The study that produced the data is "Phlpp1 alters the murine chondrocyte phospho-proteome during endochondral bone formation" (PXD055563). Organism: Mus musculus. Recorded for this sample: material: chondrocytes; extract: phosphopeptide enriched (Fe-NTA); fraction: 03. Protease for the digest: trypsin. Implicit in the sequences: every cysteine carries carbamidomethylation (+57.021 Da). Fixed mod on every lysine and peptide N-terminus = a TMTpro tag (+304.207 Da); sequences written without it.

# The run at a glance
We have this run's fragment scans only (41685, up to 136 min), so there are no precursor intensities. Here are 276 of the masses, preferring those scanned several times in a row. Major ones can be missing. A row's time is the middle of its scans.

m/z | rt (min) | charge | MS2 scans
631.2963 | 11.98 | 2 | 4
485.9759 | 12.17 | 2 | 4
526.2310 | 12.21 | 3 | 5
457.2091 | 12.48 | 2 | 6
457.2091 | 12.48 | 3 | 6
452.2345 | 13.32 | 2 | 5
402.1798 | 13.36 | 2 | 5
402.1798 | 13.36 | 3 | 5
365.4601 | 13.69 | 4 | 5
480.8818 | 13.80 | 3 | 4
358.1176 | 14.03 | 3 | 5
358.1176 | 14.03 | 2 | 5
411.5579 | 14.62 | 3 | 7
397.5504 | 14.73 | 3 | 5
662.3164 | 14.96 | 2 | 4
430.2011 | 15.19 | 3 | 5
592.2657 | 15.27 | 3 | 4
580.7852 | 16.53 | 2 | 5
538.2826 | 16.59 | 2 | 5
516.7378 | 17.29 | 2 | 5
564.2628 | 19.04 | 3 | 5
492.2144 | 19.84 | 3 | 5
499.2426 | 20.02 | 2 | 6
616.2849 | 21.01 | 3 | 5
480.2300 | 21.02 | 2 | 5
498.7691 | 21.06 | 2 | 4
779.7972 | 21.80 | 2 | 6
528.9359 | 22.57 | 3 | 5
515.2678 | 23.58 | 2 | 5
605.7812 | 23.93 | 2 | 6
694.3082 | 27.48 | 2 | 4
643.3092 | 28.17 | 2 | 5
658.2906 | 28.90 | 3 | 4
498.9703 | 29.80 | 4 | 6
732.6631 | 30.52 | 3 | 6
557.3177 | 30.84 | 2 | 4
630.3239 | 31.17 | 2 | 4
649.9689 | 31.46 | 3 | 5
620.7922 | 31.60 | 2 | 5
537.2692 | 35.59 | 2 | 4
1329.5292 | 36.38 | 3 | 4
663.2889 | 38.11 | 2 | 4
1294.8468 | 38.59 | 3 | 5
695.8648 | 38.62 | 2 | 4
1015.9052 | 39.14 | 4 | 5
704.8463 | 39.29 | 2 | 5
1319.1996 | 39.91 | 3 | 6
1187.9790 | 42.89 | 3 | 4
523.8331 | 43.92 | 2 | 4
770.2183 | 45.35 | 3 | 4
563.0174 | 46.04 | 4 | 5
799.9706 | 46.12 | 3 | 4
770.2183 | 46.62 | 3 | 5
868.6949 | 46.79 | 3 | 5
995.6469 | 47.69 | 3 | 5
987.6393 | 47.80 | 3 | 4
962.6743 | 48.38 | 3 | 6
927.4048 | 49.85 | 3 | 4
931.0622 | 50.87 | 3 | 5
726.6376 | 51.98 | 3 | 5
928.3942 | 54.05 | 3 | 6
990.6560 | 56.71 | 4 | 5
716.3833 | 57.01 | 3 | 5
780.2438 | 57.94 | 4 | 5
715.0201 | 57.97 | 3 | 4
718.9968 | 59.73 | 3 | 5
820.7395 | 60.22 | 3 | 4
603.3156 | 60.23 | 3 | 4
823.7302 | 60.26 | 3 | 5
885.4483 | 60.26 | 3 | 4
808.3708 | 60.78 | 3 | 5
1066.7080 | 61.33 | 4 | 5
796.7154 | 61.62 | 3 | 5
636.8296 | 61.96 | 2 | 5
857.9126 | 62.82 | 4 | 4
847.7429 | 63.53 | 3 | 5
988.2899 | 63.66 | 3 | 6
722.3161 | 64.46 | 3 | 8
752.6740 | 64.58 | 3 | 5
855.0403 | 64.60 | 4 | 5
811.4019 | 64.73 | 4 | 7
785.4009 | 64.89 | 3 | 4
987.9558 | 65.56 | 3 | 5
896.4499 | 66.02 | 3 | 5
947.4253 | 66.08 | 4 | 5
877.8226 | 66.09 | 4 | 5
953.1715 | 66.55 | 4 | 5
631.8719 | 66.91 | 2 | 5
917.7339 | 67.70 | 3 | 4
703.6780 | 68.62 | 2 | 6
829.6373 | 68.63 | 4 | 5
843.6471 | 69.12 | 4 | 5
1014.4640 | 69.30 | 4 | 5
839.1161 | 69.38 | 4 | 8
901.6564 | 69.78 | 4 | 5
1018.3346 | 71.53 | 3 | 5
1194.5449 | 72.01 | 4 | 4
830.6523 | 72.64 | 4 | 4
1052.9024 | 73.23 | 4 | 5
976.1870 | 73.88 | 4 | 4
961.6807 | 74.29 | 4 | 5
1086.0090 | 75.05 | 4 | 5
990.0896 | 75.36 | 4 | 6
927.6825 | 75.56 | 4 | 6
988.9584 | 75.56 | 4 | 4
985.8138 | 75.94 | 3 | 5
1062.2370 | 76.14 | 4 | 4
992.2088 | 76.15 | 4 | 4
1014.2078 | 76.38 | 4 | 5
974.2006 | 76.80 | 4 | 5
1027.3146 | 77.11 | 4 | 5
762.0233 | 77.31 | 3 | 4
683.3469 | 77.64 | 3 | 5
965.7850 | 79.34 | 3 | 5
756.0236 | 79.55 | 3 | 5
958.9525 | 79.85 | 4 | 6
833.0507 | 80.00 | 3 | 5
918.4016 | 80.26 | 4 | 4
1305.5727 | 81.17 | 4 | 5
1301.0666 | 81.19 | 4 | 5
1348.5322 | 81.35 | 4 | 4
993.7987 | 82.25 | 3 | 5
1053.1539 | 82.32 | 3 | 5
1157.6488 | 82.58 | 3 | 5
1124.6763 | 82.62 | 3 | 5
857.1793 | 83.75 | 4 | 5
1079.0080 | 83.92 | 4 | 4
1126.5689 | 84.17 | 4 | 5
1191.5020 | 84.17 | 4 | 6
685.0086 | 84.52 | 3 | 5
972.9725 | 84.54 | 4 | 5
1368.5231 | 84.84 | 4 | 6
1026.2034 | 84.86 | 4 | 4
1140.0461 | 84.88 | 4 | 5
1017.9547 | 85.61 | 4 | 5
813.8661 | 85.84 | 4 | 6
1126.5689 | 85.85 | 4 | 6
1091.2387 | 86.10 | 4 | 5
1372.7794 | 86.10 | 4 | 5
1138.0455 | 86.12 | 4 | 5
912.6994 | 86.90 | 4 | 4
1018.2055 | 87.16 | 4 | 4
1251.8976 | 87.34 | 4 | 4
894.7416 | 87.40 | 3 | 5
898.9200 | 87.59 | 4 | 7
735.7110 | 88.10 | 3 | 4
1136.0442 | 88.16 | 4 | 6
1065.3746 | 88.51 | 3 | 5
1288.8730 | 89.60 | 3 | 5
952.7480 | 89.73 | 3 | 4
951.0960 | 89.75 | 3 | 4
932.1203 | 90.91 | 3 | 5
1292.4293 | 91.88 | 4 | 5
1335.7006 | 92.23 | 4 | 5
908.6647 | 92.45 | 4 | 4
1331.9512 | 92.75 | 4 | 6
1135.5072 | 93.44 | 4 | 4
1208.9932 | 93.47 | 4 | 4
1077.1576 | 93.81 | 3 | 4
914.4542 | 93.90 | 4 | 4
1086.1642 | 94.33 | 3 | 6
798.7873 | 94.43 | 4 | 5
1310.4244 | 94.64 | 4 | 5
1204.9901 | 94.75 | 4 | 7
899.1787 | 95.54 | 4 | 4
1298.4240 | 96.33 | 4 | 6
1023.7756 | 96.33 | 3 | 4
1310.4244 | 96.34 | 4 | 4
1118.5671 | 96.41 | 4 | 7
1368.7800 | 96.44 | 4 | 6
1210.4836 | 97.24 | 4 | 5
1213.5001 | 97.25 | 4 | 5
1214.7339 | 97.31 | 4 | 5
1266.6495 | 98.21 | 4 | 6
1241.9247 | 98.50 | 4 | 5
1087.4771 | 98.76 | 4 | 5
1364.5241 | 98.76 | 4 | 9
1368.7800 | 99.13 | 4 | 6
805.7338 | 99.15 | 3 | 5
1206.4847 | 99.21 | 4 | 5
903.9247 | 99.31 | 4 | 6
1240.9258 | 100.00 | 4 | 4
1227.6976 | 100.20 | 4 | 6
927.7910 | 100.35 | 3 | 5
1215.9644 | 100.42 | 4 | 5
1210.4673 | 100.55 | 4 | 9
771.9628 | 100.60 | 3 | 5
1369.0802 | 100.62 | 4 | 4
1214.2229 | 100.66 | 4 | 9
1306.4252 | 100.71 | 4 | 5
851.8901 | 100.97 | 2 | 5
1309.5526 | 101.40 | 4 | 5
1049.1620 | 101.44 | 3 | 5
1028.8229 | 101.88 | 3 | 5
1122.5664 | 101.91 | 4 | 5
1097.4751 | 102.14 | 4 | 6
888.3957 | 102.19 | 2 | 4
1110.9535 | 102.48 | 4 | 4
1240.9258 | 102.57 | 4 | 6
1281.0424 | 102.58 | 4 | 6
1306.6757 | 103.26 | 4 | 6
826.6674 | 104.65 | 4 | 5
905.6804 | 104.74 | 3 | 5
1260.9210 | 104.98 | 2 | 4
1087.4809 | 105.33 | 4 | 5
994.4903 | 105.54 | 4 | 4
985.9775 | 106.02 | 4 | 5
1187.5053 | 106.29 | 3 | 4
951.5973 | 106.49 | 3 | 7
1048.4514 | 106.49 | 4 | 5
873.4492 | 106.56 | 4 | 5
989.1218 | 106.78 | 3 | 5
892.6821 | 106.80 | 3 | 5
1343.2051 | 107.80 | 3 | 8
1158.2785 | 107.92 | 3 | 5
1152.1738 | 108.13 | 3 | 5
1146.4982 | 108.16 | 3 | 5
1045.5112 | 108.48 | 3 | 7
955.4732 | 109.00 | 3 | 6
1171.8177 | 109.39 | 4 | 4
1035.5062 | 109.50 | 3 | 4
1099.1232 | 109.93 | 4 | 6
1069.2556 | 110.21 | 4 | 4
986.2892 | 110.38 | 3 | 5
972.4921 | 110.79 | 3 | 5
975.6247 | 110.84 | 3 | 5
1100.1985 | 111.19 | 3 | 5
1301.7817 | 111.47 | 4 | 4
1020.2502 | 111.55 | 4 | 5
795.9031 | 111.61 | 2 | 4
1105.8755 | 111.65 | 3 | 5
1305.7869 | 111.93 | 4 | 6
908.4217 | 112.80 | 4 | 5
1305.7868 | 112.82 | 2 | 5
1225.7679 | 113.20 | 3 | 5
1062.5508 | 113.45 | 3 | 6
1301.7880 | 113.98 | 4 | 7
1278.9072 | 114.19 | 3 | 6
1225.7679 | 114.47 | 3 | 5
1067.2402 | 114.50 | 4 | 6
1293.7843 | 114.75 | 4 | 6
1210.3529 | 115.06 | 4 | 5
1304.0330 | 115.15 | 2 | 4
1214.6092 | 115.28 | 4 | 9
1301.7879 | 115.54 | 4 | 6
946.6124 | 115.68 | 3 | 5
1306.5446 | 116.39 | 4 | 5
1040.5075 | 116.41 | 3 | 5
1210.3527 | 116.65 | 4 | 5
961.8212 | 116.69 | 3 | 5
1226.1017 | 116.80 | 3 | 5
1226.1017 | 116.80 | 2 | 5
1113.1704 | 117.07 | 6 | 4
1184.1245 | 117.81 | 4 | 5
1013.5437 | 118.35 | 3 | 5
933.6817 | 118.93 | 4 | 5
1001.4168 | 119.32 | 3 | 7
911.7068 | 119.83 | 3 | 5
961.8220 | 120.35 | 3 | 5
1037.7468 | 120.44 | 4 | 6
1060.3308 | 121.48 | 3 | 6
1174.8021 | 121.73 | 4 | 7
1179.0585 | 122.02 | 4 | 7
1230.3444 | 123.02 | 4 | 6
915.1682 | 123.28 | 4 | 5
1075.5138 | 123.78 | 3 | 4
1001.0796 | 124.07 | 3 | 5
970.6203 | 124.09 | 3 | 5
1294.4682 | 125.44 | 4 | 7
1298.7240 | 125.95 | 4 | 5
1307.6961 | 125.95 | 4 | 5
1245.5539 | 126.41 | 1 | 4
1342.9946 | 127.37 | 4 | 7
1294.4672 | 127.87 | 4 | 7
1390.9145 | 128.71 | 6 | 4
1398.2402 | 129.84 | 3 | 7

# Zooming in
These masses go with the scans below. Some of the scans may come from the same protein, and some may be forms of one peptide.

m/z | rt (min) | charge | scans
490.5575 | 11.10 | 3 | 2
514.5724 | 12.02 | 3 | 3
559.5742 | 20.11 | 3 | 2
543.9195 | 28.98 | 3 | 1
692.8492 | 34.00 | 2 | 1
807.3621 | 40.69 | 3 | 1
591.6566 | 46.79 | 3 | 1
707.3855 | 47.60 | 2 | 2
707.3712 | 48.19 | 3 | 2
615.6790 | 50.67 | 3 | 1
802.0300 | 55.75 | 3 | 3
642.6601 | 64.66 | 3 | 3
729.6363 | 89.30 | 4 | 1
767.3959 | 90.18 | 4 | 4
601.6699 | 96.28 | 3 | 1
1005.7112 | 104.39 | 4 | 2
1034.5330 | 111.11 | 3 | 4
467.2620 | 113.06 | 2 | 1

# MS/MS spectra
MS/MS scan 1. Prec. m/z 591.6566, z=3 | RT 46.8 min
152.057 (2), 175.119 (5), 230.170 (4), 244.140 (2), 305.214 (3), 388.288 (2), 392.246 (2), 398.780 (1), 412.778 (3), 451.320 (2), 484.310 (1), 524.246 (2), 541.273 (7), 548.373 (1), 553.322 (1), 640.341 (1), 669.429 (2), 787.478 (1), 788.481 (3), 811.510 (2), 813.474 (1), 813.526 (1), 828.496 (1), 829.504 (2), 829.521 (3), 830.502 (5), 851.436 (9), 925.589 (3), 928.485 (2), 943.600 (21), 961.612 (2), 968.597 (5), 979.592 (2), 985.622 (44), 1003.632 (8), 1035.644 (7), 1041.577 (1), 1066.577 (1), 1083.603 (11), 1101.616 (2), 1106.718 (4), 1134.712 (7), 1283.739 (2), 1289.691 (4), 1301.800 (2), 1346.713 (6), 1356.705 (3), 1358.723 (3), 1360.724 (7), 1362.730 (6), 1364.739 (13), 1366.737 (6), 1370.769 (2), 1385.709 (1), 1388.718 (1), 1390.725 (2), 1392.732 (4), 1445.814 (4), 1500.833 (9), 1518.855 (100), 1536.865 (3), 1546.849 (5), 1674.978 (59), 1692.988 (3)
Annotated peaks: [(175.119, "y1"), (244.140, "y2-H3PO4"), (305.214, "whole tag"), (392.246, "b1"), (412.778, "b2^2"), (541.273, "y5-H3PO4"), (640.341, "y6-H3PO4"), (851.436, "y8-H3PO4"), (1035.644, "b4"), (1106.718, "a5"), (1134.712, "b5"), (1283.739, "y9-H3PO4")]
Peptide: SKPNVPAES(+79.97)R 0.90
From: Serine/arginine-rich splicing factor 4 (Srsf4, Q8VE97)

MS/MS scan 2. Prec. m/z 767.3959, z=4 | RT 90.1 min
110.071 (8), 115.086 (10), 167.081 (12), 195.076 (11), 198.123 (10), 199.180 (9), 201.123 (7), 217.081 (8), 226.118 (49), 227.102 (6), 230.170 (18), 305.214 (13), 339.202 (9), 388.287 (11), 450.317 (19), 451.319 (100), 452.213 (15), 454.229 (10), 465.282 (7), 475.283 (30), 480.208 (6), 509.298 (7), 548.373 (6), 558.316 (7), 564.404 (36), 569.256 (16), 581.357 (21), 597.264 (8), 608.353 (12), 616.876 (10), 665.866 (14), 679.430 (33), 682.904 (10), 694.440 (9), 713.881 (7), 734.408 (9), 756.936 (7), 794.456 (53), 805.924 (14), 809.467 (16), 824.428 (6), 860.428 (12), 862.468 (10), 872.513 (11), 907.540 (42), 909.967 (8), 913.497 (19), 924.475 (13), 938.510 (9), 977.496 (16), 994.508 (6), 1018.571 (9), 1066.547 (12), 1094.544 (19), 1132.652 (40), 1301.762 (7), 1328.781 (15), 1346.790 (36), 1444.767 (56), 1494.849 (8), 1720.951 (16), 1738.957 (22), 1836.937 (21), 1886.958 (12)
Annotated peaks: [(198.123, "int. PQ-CO"), (226.118, "int. PQ"), (227.102, "int. PE"), (305.214, "whole tag"), (339.202, "int. PQL"), (451.319, "y1"), (452.213, "int. PEPQ"), (454.229, "int. PQLD"), (475.283, "b2-H3PO4"), (509.298, "y6-H2O^2"), (558.316, "y7-NH3^2"), (564.404, "y2"), (569.256, "int. PQLDD"), (608.353, "b5^2"), (616.876, "b6-H3PO4^2"), (665.866, "b6^2"), (679.430, "y3"), (713.881, "b7-H2O^2"), (794.456, "y4"), (805.924, "b9-H3PO4^2"), (872.513, "int. PLKDN"), (907.540, "y5"), (1018.571, "y6-NH3"), (1132.652, "y7"), (1346.790, "b7-H3PO4"), (1444.767, "b7"), (1836.937, "b11-H3PO4")]
Peptide: TS(+79.97)PLKDNPS(+79.97)PEPQLDDIK 0.90; else T(+79.97)SPLKDNPS(+79.97)PEPQLDDIK 0.10
From: ELL-associated factor 1 (Eaf1, Q9D4C5)

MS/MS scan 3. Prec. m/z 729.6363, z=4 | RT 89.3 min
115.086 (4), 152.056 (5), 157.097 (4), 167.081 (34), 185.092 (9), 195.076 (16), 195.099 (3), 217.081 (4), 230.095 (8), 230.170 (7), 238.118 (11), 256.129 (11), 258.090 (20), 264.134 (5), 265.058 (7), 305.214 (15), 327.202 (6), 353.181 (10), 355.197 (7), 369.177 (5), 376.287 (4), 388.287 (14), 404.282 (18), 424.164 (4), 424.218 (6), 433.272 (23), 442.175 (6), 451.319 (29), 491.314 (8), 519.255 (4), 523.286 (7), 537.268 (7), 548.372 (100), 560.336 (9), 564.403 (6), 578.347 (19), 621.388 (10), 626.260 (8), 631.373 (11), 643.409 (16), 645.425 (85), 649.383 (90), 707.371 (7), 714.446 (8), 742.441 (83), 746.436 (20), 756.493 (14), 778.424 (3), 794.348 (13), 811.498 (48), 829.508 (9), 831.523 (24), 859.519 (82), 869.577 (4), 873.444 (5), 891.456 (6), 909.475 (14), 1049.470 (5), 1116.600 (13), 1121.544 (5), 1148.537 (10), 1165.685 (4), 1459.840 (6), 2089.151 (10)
Annotated peaks: [(157.097, "int. PS-CO"), (167.081, "int. PS-H2O"), (185.092, "int. PS"), (230.095, "int. PC-CO"), (238.118, "int. SAP-H2O"), (256.129, "int. SAP"), (258.090, "int. PC"), (265.058, "int. PS(+79.97)"), (305.214, "whole tag"), (353.181, "int. PSPA"), (355.197, "int. PSAV"), (369.177, "int. PSPS"), (376.287, "a1"), (404.282, "b1"), (424.218, "int. PAPSA"), (442.175, "int. PCPS"), (451.319, "y1"), (491.314, "b2"), (523.286, "int. PAPSAV"), (537.268, "int. PSPSPA"), (548.372, "y2"), (560.336, "b3-H2O"), (578.347, "b3"), (621.388, "a4"), (626.260, "int. PCPSPS"), (631.373, "b4-H2O"), (645.425, "y3"), (649.383, "b4"), (707.371, "y11-H2O^2"), (714.446, "y4-H3PO4"), (746.436, "b5"), (811.498, "y5-H3PO4"), (831.523, "a6"), (859.519, "b6"), (909.475, "y5"), (1116.600, "b8"), (1165.685, "y9-H3PO4")]
Peptide: VSSAPIPCPSPSPAPSAVPS(+79.97)PPK 0.99
From: BAG family molecular chaperone regulator 3 (Bag3, Q9JLV1)

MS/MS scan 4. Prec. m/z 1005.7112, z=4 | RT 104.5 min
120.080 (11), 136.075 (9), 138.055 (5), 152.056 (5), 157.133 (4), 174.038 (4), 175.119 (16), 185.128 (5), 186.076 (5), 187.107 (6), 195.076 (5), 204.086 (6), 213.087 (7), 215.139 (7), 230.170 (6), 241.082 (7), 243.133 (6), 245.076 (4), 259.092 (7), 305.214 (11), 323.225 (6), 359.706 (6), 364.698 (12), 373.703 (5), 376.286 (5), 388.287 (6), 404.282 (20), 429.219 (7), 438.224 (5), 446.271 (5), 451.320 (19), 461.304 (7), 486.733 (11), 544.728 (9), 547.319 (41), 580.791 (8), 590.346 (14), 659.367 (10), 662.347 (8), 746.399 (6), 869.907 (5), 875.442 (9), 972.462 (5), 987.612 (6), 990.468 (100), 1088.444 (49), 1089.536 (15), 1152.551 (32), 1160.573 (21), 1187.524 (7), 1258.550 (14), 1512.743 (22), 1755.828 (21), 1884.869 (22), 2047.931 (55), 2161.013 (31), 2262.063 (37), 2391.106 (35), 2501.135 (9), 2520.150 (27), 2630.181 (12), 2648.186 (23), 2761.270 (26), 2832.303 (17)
Annotated peaks: [(120.080, "imm(F)"), (136.075, "imm(Y)"), (157.133, "int. AL-CO"), (175.119, "y1"), (185.128, "int. AL"), (215.139, "int. TI"), (241.082, "int. EE-H2O"), (243.133, "int. LE"), (245.076, "int. ED"), (259.092, "int. EE"), (305.214, "whole tag"), (376.286, "a1"), (404.282, "b1"), (446.271, "y4"), (461.304, "b2"), (547.319, "y5"), (590.346, "b3"), (659.367, "b4-H3PO4"), (662.347, "y6"), (746.399, "b5-H3PO4"), (869.907, "y15-NH3^2"), (875.442, "b6-H3PO4"), (990.468, "b7-H3PO4"), (1088.444, "b7"), (1089.536, "b8-H3PO4"), (1152.551, "y10"), (1160.573, "b9-H3PO4"), (1258.550, "b9"), (1512.743, "y13"), (1755.828, "y15"), (1884.869, "y16"), (2047.931, "y17"), (2161.013, "y18"), (2262.063, "y19"), (2391.106, "y20"), (2520.150, "y21")]
Peptide: VGES(+79.97)SEDVALEEETIYENEGFRPYTEDTLSAR 0.70; else VGESS(+79.97)EDVALEEETIYENEGFRPYTEDTLSAR 0.30
From: SH3 and PX domain-containing protein 2A (Sh3pxd2a, O89032)

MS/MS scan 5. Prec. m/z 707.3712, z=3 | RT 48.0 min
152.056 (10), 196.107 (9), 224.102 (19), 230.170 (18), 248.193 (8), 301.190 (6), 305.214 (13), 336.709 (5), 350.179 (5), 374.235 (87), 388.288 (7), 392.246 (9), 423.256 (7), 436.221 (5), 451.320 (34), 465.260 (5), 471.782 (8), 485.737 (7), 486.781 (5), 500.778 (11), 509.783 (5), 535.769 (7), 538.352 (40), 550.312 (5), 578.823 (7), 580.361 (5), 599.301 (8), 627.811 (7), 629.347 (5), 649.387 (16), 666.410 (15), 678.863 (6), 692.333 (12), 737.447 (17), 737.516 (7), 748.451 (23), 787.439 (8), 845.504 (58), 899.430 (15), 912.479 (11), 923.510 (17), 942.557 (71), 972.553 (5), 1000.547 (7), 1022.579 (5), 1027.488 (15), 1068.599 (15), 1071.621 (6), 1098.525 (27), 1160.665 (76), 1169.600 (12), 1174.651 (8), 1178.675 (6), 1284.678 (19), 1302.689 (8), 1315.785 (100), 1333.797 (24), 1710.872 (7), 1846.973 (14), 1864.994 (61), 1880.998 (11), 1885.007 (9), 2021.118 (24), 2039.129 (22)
Annotated peaks: [(301.190, "b3-H3PO4^2"), (305.214, "whole tag"), (336.709, "b4-H3PO4^2"), (350.179, "b3^2"), (451.320, "y1"), (465.260, "b7-H3PO4^2"), (485.737, "b6^2"), (500.778, "b8-H3PO4^2"), (538.352, "y2"), (550.312, "b9-H3PO4^2"), (578.823, "b10-H3PO4^2"), (599.301, "b9^2"), (627.811, "b10^2"), (649.387, "y3-NH3"), (666.410, "y3"), (678.863, "b12-H3PO4^2"), (692.333, "b11^2"), (737.447, "y4"), (899.430, "b5"), (923.510, "y6"), (1000.547, "b8-H3PO4"), (1022.579, "y7"), (1027.488, "b7"), (1098.525, "b8")]
Peptide: ARS(+79.97)AEAGAVGEAQSK 0.99
From: ATP-dependent RNA helicase DHX29 (Dhx29, Q6PGC1)

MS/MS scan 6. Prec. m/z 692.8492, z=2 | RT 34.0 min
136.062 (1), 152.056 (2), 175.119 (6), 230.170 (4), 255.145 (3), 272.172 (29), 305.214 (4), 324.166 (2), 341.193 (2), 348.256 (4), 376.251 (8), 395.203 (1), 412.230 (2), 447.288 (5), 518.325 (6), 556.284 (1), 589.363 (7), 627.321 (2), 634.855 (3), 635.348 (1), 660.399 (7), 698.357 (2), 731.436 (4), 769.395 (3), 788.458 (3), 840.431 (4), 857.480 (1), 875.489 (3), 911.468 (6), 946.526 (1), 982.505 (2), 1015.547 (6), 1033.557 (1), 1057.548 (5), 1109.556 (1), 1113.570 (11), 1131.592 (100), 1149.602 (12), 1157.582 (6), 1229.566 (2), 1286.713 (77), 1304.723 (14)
Annotated peaks: [(175.119, "y1"), (255.145, "y2-NH3"), (272.172, "y2"), (305.214, "whole tag"), (348.256, "a1"), (376.251, "b1"), (412.230, "y4-H3PO4"), (447.288, "b2"), (518.325, "b3"), (556.284, "y6-H3PO4"), (589.363, "b4"), (627.321, "y7-H3PO4"), (660.399, "b5"), (698.357, "y8-H3PO4"), (731.436, "b6"), (769.395, "y9-H3PO4"), (788.458, "b7"), (840.431, "y10-H3PO4"), (857.480, "b8-H2O"), (875.489, "b8"), (911.468, "y11-H3PO4"), (1015.547, "b10-H3PO4")]
Peptide: AAAAAAGSGT(+79.97)PR 0.98
From: DNA polymerase epsilon subunit 4 (Pole4, Q9CQ36)

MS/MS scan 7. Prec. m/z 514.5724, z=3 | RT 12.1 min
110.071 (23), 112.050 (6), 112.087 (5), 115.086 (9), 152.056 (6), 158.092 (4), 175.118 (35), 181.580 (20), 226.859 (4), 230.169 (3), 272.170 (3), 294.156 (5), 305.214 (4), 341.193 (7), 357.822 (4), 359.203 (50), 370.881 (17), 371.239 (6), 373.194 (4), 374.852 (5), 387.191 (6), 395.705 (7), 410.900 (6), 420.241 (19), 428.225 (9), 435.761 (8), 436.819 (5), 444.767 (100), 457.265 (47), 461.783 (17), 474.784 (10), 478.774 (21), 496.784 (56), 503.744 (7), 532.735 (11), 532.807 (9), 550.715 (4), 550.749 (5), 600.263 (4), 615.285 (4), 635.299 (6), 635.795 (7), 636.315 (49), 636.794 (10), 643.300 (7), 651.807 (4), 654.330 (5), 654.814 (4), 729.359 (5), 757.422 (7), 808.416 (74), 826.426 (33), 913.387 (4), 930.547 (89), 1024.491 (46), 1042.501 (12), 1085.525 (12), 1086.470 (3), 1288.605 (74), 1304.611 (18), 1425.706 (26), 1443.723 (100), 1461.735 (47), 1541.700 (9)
Annotated peaks: [(110.071, "imm(H)"), (112.087, "imm(R-NH3)"), (158.092, "y1-NH3"), (175.118, "y1"), (305.214, "whole tag"), (341.193, "y3-H2O"), (359.203, "y3"), (387.191, "b4^2"), (420.241, "b1"), (428.225, "y4-H3PO4"), (636.315, "b3"), (808.416, "y7-H3PO4"), (1024.491, "y9-H3PO4"), (1085.525, "b7-H3PO4"), (1541.700, "p")]
Peptide: DTDHSRS(+79.97)PSR 0.95
From: Serine/arginine-rich splicing factor 4 (Srsf4, Q8VE97)

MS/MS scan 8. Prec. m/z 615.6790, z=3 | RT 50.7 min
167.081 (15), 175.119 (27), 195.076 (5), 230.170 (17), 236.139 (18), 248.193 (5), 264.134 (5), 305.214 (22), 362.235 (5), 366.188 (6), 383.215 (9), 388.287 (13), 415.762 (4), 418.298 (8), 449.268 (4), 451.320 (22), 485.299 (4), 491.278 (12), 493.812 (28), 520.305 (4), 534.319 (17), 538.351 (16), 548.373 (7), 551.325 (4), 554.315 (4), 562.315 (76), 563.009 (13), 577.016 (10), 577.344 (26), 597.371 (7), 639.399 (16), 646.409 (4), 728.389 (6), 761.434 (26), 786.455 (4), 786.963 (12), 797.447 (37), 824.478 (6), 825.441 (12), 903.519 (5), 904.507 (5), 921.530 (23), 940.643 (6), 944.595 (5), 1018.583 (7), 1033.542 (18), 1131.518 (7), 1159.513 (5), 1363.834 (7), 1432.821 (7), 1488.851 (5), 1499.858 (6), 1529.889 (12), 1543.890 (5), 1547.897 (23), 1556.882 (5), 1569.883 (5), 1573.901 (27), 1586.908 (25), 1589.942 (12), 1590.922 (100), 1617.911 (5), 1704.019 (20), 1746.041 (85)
Annotated peaks: [(175.119, "y1"), (305.214, "whole tag"), (418.298, "b1"), (493.812, "y6-H3PO4^2"), (551.325, "y7-H3PO4^2"), (554.315, "y5-H3PO4"), (597.371, "b5^2"), (646.409, "b3"), (761.434, "b4"), (786.963, "b9-H3PO4^2")]
Peptide: LVEDKPGS(+79.97)RR 0.90
From: Serine/arginine-rich splicing factor 4 (Srsf4, Q8VE97)

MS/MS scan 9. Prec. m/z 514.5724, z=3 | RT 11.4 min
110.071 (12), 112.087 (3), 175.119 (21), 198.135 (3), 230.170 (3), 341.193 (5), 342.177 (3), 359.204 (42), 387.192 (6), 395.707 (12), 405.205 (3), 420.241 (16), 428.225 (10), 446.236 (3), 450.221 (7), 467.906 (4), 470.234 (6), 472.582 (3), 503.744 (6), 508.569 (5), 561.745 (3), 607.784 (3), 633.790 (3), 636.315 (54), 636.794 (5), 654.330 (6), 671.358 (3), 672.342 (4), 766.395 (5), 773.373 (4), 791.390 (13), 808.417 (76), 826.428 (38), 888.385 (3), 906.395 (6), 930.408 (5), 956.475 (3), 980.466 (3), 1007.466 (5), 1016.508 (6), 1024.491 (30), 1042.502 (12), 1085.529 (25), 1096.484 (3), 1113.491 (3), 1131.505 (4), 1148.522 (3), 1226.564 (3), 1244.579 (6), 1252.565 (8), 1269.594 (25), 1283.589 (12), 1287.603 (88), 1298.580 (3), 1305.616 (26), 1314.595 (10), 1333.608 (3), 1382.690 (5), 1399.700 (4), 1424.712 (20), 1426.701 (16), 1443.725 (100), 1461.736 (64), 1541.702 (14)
Same precursor as scan 7. Recurring here: that scan's b1, b3, b4^2, y1 and y3.
Annotated peaks: [(110.071, "imm(H)"), (112.087, "imm(R-NH3)"), (175.119, "y1"), (341.193, "y3-H2O"), (342.177, "y3-NH3"), (359.204, "y3"), (387.192, "b4^2"), (420.241, "b1"), (428.225, "y4-H3PO4"), (508.569, "p-H2O^3"), (636.315, "b3"), (671.358, "y6-H3PO4"), (773.373, "b4"), (808.417, "y7-H3PO4"), (888.385, "y7-H2O"), (906.395, "y7"), (1016.508, "b6"), (1024.491, "y9-H3PO4"), (1085.529, "b7-H3PO4"), (1541.702, "p")]
Peptide: DTDHSRS(+79.97)PSR 0.98
From: Serine/arginine-rich splicing factor 4 (Srsf4, Q8VE97)

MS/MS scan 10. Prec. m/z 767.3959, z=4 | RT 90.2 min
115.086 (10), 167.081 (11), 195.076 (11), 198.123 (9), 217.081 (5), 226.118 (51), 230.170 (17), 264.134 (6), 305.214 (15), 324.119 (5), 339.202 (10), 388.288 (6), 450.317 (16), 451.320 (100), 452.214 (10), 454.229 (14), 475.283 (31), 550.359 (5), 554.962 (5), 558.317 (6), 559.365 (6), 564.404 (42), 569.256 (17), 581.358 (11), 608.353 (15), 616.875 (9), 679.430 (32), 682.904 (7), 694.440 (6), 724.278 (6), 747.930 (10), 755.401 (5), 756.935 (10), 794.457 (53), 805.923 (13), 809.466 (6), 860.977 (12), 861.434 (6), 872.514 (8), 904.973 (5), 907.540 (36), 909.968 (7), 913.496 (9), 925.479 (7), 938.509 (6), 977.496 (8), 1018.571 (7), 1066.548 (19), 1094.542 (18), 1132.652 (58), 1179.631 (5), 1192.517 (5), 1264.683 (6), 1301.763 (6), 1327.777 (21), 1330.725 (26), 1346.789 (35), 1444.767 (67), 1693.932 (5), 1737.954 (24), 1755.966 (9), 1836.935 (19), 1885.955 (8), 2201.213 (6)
Same precursor as scan 2 and at about the same time. Shared peaks include that scan's b5^2, b7, y1, y2, y3, y4, y5 and y7.
Annotated peaks: [(198.123, "int. PQ-CO"), (226.118, "int. PQ"), (305.214, "whole tag"), (339.202, "int. PQL"), (451.320, "y1"), (452.214, "int. PEPQ"), (454.229, "int. PQLD"), (475.283, "b2-H3PO4"), (558.317, "y7-NH3^2"), (559.365, "b5-H3PO4^2"), (564.404, "y2"), (569.256, "int. PQLDD"), (608.353, "b5^2"), (616.875, "b6-H3PO4^2"), (679.430, "y3"), (794.457, "y4"), (805.923, "b9-H3PO4^2"), (872.514, "int. PLKDN"), (907.540, "y5"), (1018.571, "y6-NH3"), (1132.652, "y7"), (1330.725, "b6"), (1346.789, "b7-H3PO4"), (1444.767, "b7"), (1836.935, "b11-H3PO4")]
Peptide: TS(+79.97)PLKDNPS(+79.97)PEPQLDDIK 0.90; else T(+79.97)SPLKDNPS(+79.97)PEPQLDDIK 0.05
From: ELL-associated factor 1 (Eaf1, Q9D4C5)

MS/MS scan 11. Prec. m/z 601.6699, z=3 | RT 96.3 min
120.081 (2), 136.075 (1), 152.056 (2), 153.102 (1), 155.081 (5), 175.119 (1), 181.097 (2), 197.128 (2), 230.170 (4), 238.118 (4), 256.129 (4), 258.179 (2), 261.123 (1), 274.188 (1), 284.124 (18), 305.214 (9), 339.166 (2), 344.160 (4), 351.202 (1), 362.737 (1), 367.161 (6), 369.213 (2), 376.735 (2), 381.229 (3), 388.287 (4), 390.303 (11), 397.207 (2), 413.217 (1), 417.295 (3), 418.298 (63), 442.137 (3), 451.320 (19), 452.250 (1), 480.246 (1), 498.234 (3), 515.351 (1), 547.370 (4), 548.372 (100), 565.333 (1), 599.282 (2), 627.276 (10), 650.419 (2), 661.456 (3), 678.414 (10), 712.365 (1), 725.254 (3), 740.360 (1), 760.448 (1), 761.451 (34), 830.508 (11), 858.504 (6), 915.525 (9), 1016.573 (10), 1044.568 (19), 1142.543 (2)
Annotated peaks: [(136.075, "imm(Y)"), (155.081, "int. PG"), (261.123, "int. PY"), (284.124, "int. PGE"), (305.214, "whole tag"), (390.303, "a1"), (397.207, "int. PGEI"), (418.298, "b1"), (442.137, "int. PYT(+79.97)"), (451.320, "y1"), (515.351, "b2"), (548.372, "y2"), (650.419, "a3"), (661.456, "y3"), (678.414, "b3"), (725.254, "int. PYT(+79.97)PGE"), (761.451, "b4-H3PO4"), (858.504, "b5-H3PO4"), (915.525, "b6-H3PO4"), (1044.568, "b7-H3PO4"), (1142.543, "b7")]
Peptide: IPYT(+79.97)PGEIPK 0.99
From: UDP-glucose 6-dehydrogenase (Ugdh, O70475)

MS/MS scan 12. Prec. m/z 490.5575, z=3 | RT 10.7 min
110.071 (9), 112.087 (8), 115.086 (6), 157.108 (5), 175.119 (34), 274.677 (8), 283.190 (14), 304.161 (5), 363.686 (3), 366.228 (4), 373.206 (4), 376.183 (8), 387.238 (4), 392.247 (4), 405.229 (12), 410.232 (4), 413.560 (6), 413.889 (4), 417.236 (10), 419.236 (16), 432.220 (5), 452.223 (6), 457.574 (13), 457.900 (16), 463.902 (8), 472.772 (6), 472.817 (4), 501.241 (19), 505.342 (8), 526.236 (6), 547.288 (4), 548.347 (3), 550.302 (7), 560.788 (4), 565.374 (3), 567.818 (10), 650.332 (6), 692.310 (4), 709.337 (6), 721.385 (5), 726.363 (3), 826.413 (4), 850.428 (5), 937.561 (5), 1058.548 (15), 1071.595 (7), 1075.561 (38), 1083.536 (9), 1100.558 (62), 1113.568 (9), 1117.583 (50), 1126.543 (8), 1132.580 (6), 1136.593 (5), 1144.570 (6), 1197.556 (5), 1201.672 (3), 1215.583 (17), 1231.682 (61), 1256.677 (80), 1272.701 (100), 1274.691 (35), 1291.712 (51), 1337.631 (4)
Annotated peaks: [(112.087, "imm(R-NH3)"), (157.108, "y1-H2O"), (175.119, "y1"), (274.677, "b2^2"), (304.161, "y2"), (387.238, "b4-H3PO4^2"), (392.247, "b1"), (432.220, "y3"), (457.900, "p-H3PO4^3"), (501.241, "y4-H3PO4"), (548.347, "b2")]
Peptide: SRS(+79.97)RS(+79.97)QER 0.80; else other 0.20
From: Serine/arginine-rich splicing factor 4 (Srsf4, Q8VE97), if the peptide is right

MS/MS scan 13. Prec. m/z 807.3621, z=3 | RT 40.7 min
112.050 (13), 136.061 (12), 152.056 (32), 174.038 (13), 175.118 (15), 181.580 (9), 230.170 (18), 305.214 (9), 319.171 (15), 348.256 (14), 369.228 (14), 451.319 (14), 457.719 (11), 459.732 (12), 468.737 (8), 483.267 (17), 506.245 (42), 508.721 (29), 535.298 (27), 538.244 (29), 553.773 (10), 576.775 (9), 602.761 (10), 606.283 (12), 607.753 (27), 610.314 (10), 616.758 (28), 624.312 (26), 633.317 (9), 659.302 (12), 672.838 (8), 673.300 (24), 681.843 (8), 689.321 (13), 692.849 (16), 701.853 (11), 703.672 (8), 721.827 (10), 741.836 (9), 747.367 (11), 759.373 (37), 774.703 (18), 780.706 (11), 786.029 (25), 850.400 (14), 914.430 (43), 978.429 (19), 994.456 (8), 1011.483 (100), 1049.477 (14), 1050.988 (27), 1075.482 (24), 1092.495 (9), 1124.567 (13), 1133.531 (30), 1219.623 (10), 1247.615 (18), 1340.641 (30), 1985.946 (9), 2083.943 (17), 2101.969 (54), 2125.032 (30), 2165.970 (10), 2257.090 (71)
Annotated peaks: [(175.118, "y1"), (305.214, "whole tag"), (319.171, "y3"), (459.732, "b6-H3PO4^2"), (506.245, "y10-CH4SO^2"), (508.721, "b6^2"), (538.244, "y10^2"), (606.283, "y6"), (607.753, "b8-H2O^2"), (616.758, "b8^2"), (624.312, "b9-H3PO4^2"), (659.302, "y12^2"), (672.838, "b10-H3PO4^2"), (673.300, "b9^2"), (689.321, "y7-CH4SO"), (721.827, "b10^2"), (774.703, "p-H3PO4^3"), (786.029, "p-CH4SO^3"), (914.430, "y9-CH4SO"), (978.429, "y9"), (1011.483, "y10-CH4SO"), (1075.482, "y10"), (1124.567, "y11-CH4SO"), (1247.615, "b9-H3PO4"), (1340.641, "y13-CH4SO")]
Peptide: GSRS(+79.97)EDSELPPQM(+15.99)ASEGSR 0.45; else GS(+79.97)RSEDSELPPQM(+15.99)ASEGSR 0.40
From: SH3 and PX domain-containing protein 2A (Sh3pxd2a, O89032)

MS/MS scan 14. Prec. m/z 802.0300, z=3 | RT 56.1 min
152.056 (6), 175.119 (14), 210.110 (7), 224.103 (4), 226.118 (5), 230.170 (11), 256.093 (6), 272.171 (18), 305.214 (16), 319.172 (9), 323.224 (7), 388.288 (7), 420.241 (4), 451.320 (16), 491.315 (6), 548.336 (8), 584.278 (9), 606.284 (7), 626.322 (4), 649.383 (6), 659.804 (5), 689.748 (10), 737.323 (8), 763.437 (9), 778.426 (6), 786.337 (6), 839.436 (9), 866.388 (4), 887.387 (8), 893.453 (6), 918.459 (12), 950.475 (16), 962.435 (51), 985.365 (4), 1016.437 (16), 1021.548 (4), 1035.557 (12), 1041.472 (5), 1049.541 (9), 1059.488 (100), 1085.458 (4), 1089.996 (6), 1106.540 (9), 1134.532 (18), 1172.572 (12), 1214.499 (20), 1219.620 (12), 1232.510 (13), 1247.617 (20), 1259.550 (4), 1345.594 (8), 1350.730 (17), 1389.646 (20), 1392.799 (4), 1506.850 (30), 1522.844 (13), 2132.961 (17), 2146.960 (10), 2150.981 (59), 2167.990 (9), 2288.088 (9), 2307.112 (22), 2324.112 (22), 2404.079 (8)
Annotated peaks: [(175.119, "y1"), (305.214, "whole tag"), (319.172, "y3"), (606.284, "y6"), (737.323, "y7"), (918.459, "b6-H3PO4"), (962.435, "y9"), (1016.437, "b6"), (1041.472, "y10-H2O"), (1059.488, "y10"), (1085.458, "b7-H2O"), (1134.532, "b8-H3PO4"), (1172.572, "y11"), (1214.499, "b8-H2O"), (1232.510, "b8"), (1247.617, "b9-H3PO4"), (1345.594, "b9"), (2404.079, "p")]
Peptide: GSRS(+79.97)EDSELPPQMASEGSR 0.50; else GS(+79.97)RSEDSELPPQMASEGSR 0.40
From: SH3 and PX domain-containing protein 2A (Sh3pxd2a, O89032)

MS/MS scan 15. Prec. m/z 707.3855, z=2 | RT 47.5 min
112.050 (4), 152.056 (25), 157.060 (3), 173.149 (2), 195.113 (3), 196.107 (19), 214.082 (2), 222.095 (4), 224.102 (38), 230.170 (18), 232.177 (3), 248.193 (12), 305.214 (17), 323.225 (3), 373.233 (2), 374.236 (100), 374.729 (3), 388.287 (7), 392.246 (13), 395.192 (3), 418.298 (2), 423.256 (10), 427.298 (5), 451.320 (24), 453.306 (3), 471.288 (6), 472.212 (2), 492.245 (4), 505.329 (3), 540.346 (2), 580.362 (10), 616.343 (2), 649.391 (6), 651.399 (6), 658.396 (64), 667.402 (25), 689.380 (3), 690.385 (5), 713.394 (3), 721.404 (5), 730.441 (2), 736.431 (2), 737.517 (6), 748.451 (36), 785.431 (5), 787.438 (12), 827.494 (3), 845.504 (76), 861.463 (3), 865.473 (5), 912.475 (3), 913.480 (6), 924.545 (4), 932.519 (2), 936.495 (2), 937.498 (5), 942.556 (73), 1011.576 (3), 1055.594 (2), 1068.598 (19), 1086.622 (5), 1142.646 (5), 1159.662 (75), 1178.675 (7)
Annotated peaks: [(305.214, "whole tag"), (374.729, "y4^2"), (395.192, "int. PPAE"), (423.256, "y5^2"), (451.320, "y1"), (471.288, "b2-H3PO4"), (472.212, "b1"), (492.245, "int. PPPAE"), (580.362, "y2"), (651.399, "y3"), (658.396, "p-H3PO4^2"), (730.441, "y4-H2O"), (736.431, "b5-H3PO4"), (748.451, "y4"), (827.494, "y5-H2O"), (845.504, "y5"), (865.473, "b6-H3PO4"), (924.545, "y6-H2O"), (942.556, "y6")]
Peptide: S(+79.97)PPPAEK 0.99
From: BAG family molecular chaperone regulator 3 (Bag3, Q9JLV1) (or a close relative)

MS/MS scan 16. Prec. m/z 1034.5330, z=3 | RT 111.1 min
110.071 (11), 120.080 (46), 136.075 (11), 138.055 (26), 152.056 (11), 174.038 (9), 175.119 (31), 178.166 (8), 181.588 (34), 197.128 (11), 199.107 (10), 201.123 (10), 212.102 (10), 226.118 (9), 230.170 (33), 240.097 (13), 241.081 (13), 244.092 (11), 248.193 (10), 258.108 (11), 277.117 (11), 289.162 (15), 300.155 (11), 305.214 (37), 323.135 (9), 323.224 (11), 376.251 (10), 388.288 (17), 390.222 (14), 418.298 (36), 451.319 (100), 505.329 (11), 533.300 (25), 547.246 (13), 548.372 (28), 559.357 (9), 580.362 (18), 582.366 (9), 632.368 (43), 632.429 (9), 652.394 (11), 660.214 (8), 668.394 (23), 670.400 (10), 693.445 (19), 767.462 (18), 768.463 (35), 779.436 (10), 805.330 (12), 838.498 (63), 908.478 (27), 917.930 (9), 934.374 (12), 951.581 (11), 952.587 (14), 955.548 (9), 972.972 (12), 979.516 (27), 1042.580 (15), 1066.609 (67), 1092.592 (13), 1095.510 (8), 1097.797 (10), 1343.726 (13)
Annotated peaks: -
Peptide: unassigned

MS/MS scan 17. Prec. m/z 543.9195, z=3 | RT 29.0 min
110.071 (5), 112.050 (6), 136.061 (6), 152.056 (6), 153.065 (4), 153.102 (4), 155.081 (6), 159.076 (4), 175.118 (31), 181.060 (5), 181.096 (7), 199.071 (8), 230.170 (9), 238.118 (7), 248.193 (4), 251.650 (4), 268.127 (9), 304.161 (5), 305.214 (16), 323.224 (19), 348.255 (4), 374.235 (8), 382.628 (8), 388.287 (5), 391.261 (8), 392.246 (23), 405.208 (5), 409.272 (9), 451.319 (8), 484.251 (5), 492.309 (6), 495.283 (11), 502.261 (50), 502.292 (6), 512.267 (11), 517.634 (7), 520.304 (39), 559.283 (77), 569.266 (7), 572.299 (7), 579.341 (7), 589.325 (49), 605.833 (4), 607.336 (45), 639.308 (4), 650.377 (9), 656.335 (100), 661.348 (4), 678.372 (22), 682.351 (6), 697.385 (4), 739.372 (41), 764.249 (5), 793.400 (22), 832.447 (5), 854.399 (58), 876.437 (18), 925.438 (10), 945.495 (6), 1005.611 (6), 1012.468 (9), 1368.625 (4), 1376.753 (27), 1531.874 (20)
Annotated peaks: [(155.081, "int. PG"), (159.076, "int. SA"), (175.118, "y1"), (304.161, "y2"), (305.214, "whole tag"), (392.246, "b1"), (405.208, "y3"), (484.251, "y4-H2O"), (492.309, "a2"), (502.261, "y4"), (502.292, "b2-H2O"), (520.304, "b2"), (559.283, "y5"), (579.341, "a3"), (589.325, "b3-H2O"), (607.336, "b3"), (639.308, "y6-NH3"), (650.377, "a4"), (656.335, "y6"), (661.348, "b4-NH3"), (678.372, "b4"), (739.372, "y7-H3PO4"), (793.400, "b5"), (854.399, "y8-H3PO4"), (876.437, "b6-H3PO4"), (925.438, "y9-H3PO4"), (1012.468, "y10-H3PO4")]
Peptide: SQSADT(+79.97)PGPTER 0.99
From: Homer protein homolog 3 (Homer3, Q99JP6)

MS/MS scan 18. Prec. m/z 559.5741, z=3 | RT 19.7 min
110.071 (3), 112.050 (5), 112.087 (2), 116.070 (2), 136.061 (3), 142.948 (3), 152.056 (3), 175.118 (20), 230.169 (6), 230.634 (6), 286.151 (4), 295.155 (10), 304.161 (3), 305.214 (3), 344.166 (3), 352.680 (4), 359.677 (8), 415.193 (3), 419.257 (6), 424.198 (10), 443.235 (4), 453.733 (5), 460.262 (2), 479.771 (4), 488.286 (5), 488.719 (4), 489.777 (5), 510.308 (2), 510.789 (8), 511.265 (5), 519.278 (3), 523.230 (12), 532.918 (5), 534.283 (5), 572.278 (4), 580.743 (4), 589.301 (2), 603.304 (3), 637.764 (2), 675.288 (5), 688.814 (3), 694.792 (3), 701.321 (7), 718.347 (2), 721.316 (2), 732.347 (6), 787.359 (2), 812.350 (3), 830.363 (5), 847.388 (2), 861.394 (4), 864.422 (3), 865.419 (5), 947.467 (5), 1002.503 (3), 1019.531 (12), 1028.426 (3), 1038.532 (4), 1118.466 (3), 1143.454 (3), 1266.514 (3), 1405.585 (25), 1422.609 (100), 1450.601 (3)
Annotated peaks: [(112.087, "imm(R-NH3)"), (175.118, "y1"), (230.634, "y3^2"), (286.151, "y2-H2O"), (295.155, "y4^2"), (304.161, "y2"), (305.214, "whole tag"), (359.677, "y5^2"), (415.193, "y6-H2O^2"), (419.257, "b1"), (424.198, "y6^2"), (443.235, "y3-NH3"), (460.262, "y3"), (488.719, "y7^2"), (523.230, "y8-H3PO4^2"), (534.283, "b2"), (572.278, "y4-NH3"), (580.743, "y9-H3PO4^2"), (589.301, "y4"), (603.304, "b3-H3PO4"), (701.321, "y5-NH3"), (718.347, "y5"), (732.347, "b4-H3PO4"), (830.363, "y6-NH3"), (847.388, "y6"), (861.394, "b5-H3PO4")]
Peptide: NDS(+79.97)EEEERER 0.99
From: PAX3- and PAX7-binding protein 1 (Paxbp1, P58501)

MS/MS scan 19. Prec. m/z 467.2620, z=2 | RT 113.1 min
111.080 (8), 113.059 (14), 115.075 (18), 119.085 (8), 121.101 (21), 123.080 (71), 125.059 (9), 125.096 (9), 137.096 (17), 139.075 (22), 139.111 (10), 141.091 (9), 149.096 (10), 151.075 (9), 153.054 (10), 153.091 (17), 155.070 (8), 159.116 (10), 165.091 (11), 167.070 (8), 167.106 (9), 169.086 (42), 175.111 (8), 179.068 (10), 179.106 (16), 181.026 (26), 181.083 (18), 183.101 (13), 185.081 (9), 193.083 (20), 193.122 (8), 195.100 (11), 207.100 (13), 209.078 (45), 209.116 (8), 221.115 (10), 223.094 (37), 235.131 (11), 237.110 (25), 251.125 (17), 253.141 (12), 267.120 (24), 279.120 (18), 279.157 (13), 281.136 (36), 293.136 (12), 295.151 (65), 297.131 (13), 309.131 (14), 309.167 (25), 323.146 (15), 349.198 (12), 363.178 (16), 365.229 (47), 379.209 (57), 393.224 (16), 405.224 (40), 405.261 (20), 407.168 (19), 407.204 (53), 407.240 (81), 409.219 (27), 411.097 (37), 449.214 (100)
Annotated peaks: -
Peptide: unknown

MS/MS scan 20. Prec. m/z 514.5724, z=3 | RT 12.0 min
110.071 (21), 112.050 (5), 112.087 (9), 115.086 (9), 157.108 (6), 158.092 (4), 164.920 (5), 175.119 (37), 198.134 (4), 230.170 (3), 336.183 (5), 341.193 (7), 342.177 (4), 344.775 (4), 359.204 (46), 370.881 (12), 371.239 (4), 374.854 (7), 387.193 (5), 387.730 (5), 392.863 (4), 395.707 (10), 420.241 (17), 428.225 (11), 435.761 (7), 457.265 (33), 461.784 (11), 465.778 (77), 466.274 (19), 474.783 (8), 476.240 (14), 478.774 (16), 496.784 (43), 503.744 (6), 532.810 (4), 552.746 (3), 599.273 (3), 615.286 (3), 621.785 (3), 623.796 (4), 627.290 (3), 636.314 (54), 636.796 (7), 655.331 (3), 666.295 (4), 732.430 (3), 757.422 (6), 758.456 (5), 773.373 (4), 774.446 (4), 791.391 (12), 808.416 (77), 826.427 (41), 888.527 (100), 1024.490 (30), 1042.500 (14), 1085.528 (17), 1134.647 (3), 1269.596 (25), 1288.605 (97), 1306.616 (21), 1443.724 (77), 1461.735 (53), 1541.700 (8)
Same precursor as scan 7 and at about the same time. The peaks in common include that scan's b1, b3, b4^2, y1 and y3.
Annotated peaks: [(110.071, "imm(H)"), (112.087, "imm(R-NH3)"), (157.108, "y1-H2O"), (158.092, "y1-NH3"), (175.119, "y1"), (336.183, "y6-H3PO4^2"), (341.193, "y3-H2O"), (342.177, "y3-NH3"), (359.204, "y3"), (387.193, "b4^2"), (420.241, "b1"), (428.225, "y4-H3PO4"), (636.314, "b3"), (773.373, "b4"), (808.416, "y7-H3PO4"), (1024.490, "y9-H3PO4"), (1085.528, "b7-H3PO4"), (1541.700, "p")]
Peptide: DTDHSRS(+79.97)PSR 0.98
From: Serine/arginine-rich splicing factor 4 (Srsf4, Q8VE97)

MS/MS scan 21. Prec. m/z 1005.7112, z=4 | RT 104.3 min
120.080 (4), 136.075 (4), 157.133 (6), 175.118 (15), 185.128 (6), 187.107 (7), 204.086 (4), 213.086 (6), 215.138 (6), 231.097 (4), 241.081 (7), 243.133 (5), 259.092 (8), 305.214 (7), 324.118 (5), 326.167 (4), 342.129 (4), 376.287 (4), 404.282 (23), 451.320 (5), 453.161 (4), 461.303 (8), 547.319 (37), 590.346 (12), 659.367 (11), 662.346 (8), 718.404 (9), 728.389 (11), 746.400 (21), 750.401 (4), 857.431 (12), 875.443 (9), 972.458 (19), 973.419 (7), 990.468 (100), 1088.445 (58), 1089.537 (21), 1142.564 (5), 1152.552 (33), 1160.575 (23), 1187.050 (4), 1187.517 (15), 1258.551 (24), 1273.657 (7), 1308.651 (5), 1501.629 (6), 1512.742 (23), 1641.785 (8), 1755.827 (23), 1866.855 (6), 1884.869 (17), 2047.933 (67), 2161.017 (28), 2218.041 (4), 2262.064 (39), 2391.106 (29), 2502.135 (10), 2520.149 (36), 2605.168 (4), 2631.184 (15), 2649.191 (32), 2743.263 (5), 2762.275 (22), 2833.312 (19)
Annotated peaks: [(120.080, "imm(F)"), (136.075, "imm(Y)"), (157.133, "int. AL-CO"), (175.118, "y1"), (185.128, "int. AL"), (213.086, "int. ET-H2O"), (215.138, "int. TI"), (231.097, "int. ET"), (241.081, "int. EE-H2O"), (243.133, "int. LE"), (259.092, "int. EE"), (305.214, "whole tag"), (376.287, "a1"), (404.282, "b1"), (461.303, "b2"), (547.319, "y5"), (590.346, "b3"), (659.367, "b4-H3PO4"), (662.346, "y6"), (746.400, "b5-H3PO4"), (875.443, "b6-H3PO4"), (973.419, "b6"), (990.468, "b7-H3PO4"), (1088.445, "b7"), (1089.537, "b8-H3PO4"), (1152.552, "y10"), (1160.575, "b9-H3PO4"), (1187.050, "y20-H2O^2"), (1187.517, "b8"), (1258.551, "b9"), (1273.657, "b10-H3PO4"), (1308.651, "y11"), (1512.742, "y13"), (1641.785, "y14"), (1755.827, "y15"), (1866.855, "y16-H2O"), (1884.869, "y16"), (2047.933, "y17"), (2161.017, "y18"), (2262.064, "y19"), (2391.106, "y20"), (2502.135, "y21-H2O"), (2520.149, "y21"), (2631.184, "y22-H2O"), (2649.191, "y22"), (2762.275, "y23"), (2833.312, "y24")]
Peptide: VGES(+79.97)SEDVALEEETIYENEGFRPYTEDTLSAR 0.70; else VGESS(+79.97)EDVALEEETIYENEGFRPYTEDTLSAR 0.30
From: SH3 and PX domain-containing protein 2A (Sh3pxd2a, O89032)

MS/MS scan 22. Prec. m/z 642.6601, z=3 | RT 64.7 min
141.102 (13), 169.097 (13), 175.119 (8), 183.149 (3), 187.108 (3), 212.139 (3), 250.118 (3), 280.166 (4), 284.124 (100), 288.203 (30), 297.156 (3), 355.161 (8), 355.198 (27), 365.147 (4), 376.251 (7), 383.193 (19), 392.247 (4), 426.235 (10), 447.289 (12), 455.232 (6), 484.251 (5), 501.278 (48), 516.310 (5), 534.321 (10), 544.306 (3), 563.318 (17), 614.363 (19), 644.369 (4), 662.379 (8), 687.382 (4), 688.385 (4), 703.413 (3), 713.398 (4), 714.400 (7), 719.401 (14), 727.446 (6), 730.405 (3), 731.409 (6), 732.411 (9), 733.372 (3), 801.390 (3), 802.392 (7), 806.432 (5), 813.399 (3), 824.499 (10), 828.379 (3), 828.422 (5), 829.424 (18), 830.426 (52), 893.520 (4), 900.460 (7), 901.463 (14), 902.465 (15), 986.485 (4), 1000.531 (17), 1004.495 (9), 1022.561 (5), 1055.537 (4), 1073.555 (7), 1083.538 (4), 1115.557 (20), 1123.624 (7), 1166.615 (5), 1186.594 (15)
Annotated peaks: [(175.119, "y1"), (376.251, "b1"), (447.289, "b2"), (484.251, "y4-NH3"), (501.278, "y4"), (516.310, "b3-H2O"), (534.321, "b3"), (614.363, "y5"), (644.369, "b4-H2O"), (662.379, "b4"), (719.401, "b5"), (727.446, "y6"), (806.432, "b6"), (824.499, "y7"), (893.520, "y8-H3PO4"), (1004.495, "b8-H3PO4"), (1022.561, "y9-H3PO4"), (1166.615, "y11-H3PO4")]
Peptide: AASQGSES(+79.97)PLLPTQR 0.99
From: SH3 and PX domain-containing protein 2A (Sh3pxd2a, O89032)

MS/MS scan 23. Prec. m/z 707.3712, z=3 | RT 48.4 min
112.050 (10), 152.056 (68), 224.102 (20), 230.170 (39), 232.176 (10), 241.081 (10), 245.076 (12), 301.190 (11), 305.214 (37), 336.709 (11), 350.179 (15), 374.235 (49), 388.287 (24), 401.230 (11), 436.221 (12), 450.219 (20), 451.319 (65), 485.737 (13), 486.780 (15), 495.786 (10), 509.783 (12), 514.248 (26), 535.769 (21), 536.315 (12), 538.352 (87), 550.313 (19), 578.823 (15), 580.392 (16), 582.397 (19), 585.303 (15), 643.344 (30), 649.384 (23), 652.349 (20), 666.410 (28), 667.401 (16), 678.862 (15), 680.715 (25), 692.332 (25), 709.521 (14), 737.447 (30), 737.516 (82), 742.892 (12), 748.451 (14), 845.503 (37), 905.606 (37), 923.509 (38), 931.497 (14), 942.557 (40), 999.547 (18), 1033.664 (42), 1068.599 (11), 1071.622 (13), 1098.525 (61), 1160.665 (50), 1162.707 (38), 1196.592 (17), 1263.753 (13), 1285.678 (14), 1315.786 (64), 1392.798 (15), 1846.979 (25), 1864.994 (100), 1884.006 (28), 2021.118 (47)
The same precursor as scan 5 and at about the same time. The peaks in common include scan 5's b6^2, b8, b11^2, y1, y2, y3, y4 and y6.
Annotated peaks: [(301.190, "b3-H3PO4^2"), (305.214, "whole tag"), (336.709, "b4-H3PO4^2"), (350.179, "b3^2"), (401.230, "b5-H3PO4^2"), (450.219, "b5^2"), (451.319, "y1"), (485.737, "b6^2"), (514.248, "b7^2"), (538.352, "y2"), (550.313, "b9-H3PO4^2"), (578.823, "b10-H3PO4^2"), (643.344, "b11-H3PO4^2"), (649.384, "y3-NH3"), (666.410, "y3"), (678.862, "b12-H3PO4^2"), (692.332, "b11^2"), (737.447, "y4"), (742.892, "b13-H3PO4^2"), (923.509, "y6"), (1098.525, "b8"), (1285.678, "b11-H3PO4")]
Peptide: ARS(+79.97)AEAGAVGEAQSK 0.99
From: ATP-dependent RNA helicase DHX29 (Dhx29, Q6PGC1)

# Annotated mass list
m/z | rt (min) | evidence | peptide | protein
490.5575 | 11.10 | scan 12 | SRS(+79.97)RS(+79.97)QER (uncertain) | Srsf4, if the peptide is right
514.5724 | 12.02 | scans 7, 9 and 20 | DTDHSRS(+79.97)PSR | Srsf4
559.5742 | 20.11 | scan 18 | NDS(+79.97)EEEERER | Paxbp1
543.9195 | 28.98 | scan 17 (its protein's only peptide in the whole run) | SQSADT(+79.97)PGPTER | Homer3 (rests on one peptide)
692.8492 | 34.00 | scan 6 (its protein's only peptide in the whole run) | AAAAAAGSGT(+79.97)PR | Pole4 (rests on one peptide)
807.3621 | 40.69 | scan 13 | GSRS(+79.97)EDSELPPQM(+15.99)ASEGSR (site uncertain) | Sh3pxd2a
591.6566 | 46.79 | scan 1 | SKPNVPAES(+79.97)R | Srsf4
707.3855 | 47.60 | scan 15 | S(+79.97)PPPAEK | Bag3 (or a close relative)
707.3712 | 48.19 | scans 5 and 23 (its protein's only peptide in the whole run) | ARS(+79.97)AEAGAVGEAQSK | Dhx29 (rests on one peptide)
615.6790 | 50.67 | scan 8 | LVEDKPGS(+79.97)RR | Srsf4
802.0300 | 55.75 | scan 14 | GSRS(+79.97)EDSELPPQMASEGSR (site uncertain) | Sh3pxd2a
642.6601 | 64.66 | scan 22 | AASQGSES(+79.97)PLLPTQR | Sh3pxd2a
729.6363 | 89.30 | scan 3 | VSSAPIPCPSPSPAPSAVPS(+79.97)PPK | Bag3
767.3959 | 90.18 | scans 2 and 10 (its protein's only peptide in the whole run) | TS(+79.97)PLKDNPS(+79.97)PEPQLDDIK (site uncertain) | Eaf1 (rests on one peptide)
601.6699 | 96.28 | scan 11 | IPYT(+79.97)PGEIPK | Ugdh
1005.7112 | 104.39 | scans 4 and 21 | VGES(+79.97)SEDVALEEETIYENEGFRPYTEDTLSAR (site uncertain) | Sh3pxd2a
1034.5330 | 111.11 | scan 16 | no label | -
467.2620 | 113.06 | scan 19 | no label | -

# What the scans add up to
- Scans 1, 7, 8, 9 and 20: 3 peptides of Serine/arginine-rich splicing factor 4 (Srsf4, Q8VE97). These scans cover residues 172-181, 395-404 and 445-454 of its 489 residues. Scan 12 may belong here too.
- Scans 3 and 15: 2 peptides of BAG family molecular chaperone regulator 3 (Bag3, Q9JLV1). These scans cover residues 360-366 and 371-393 of its 577 residues. 1 of the peptides could also come from a close relative.
- Scans 4, 13, 14, 21 and 22: 3 peptides of SH3 and PX domain-containing protein 2A (Sh3pxd2a, O89032). These scans cover residues 604-635, 791-809 and 1027-1041 of its 1124 residues.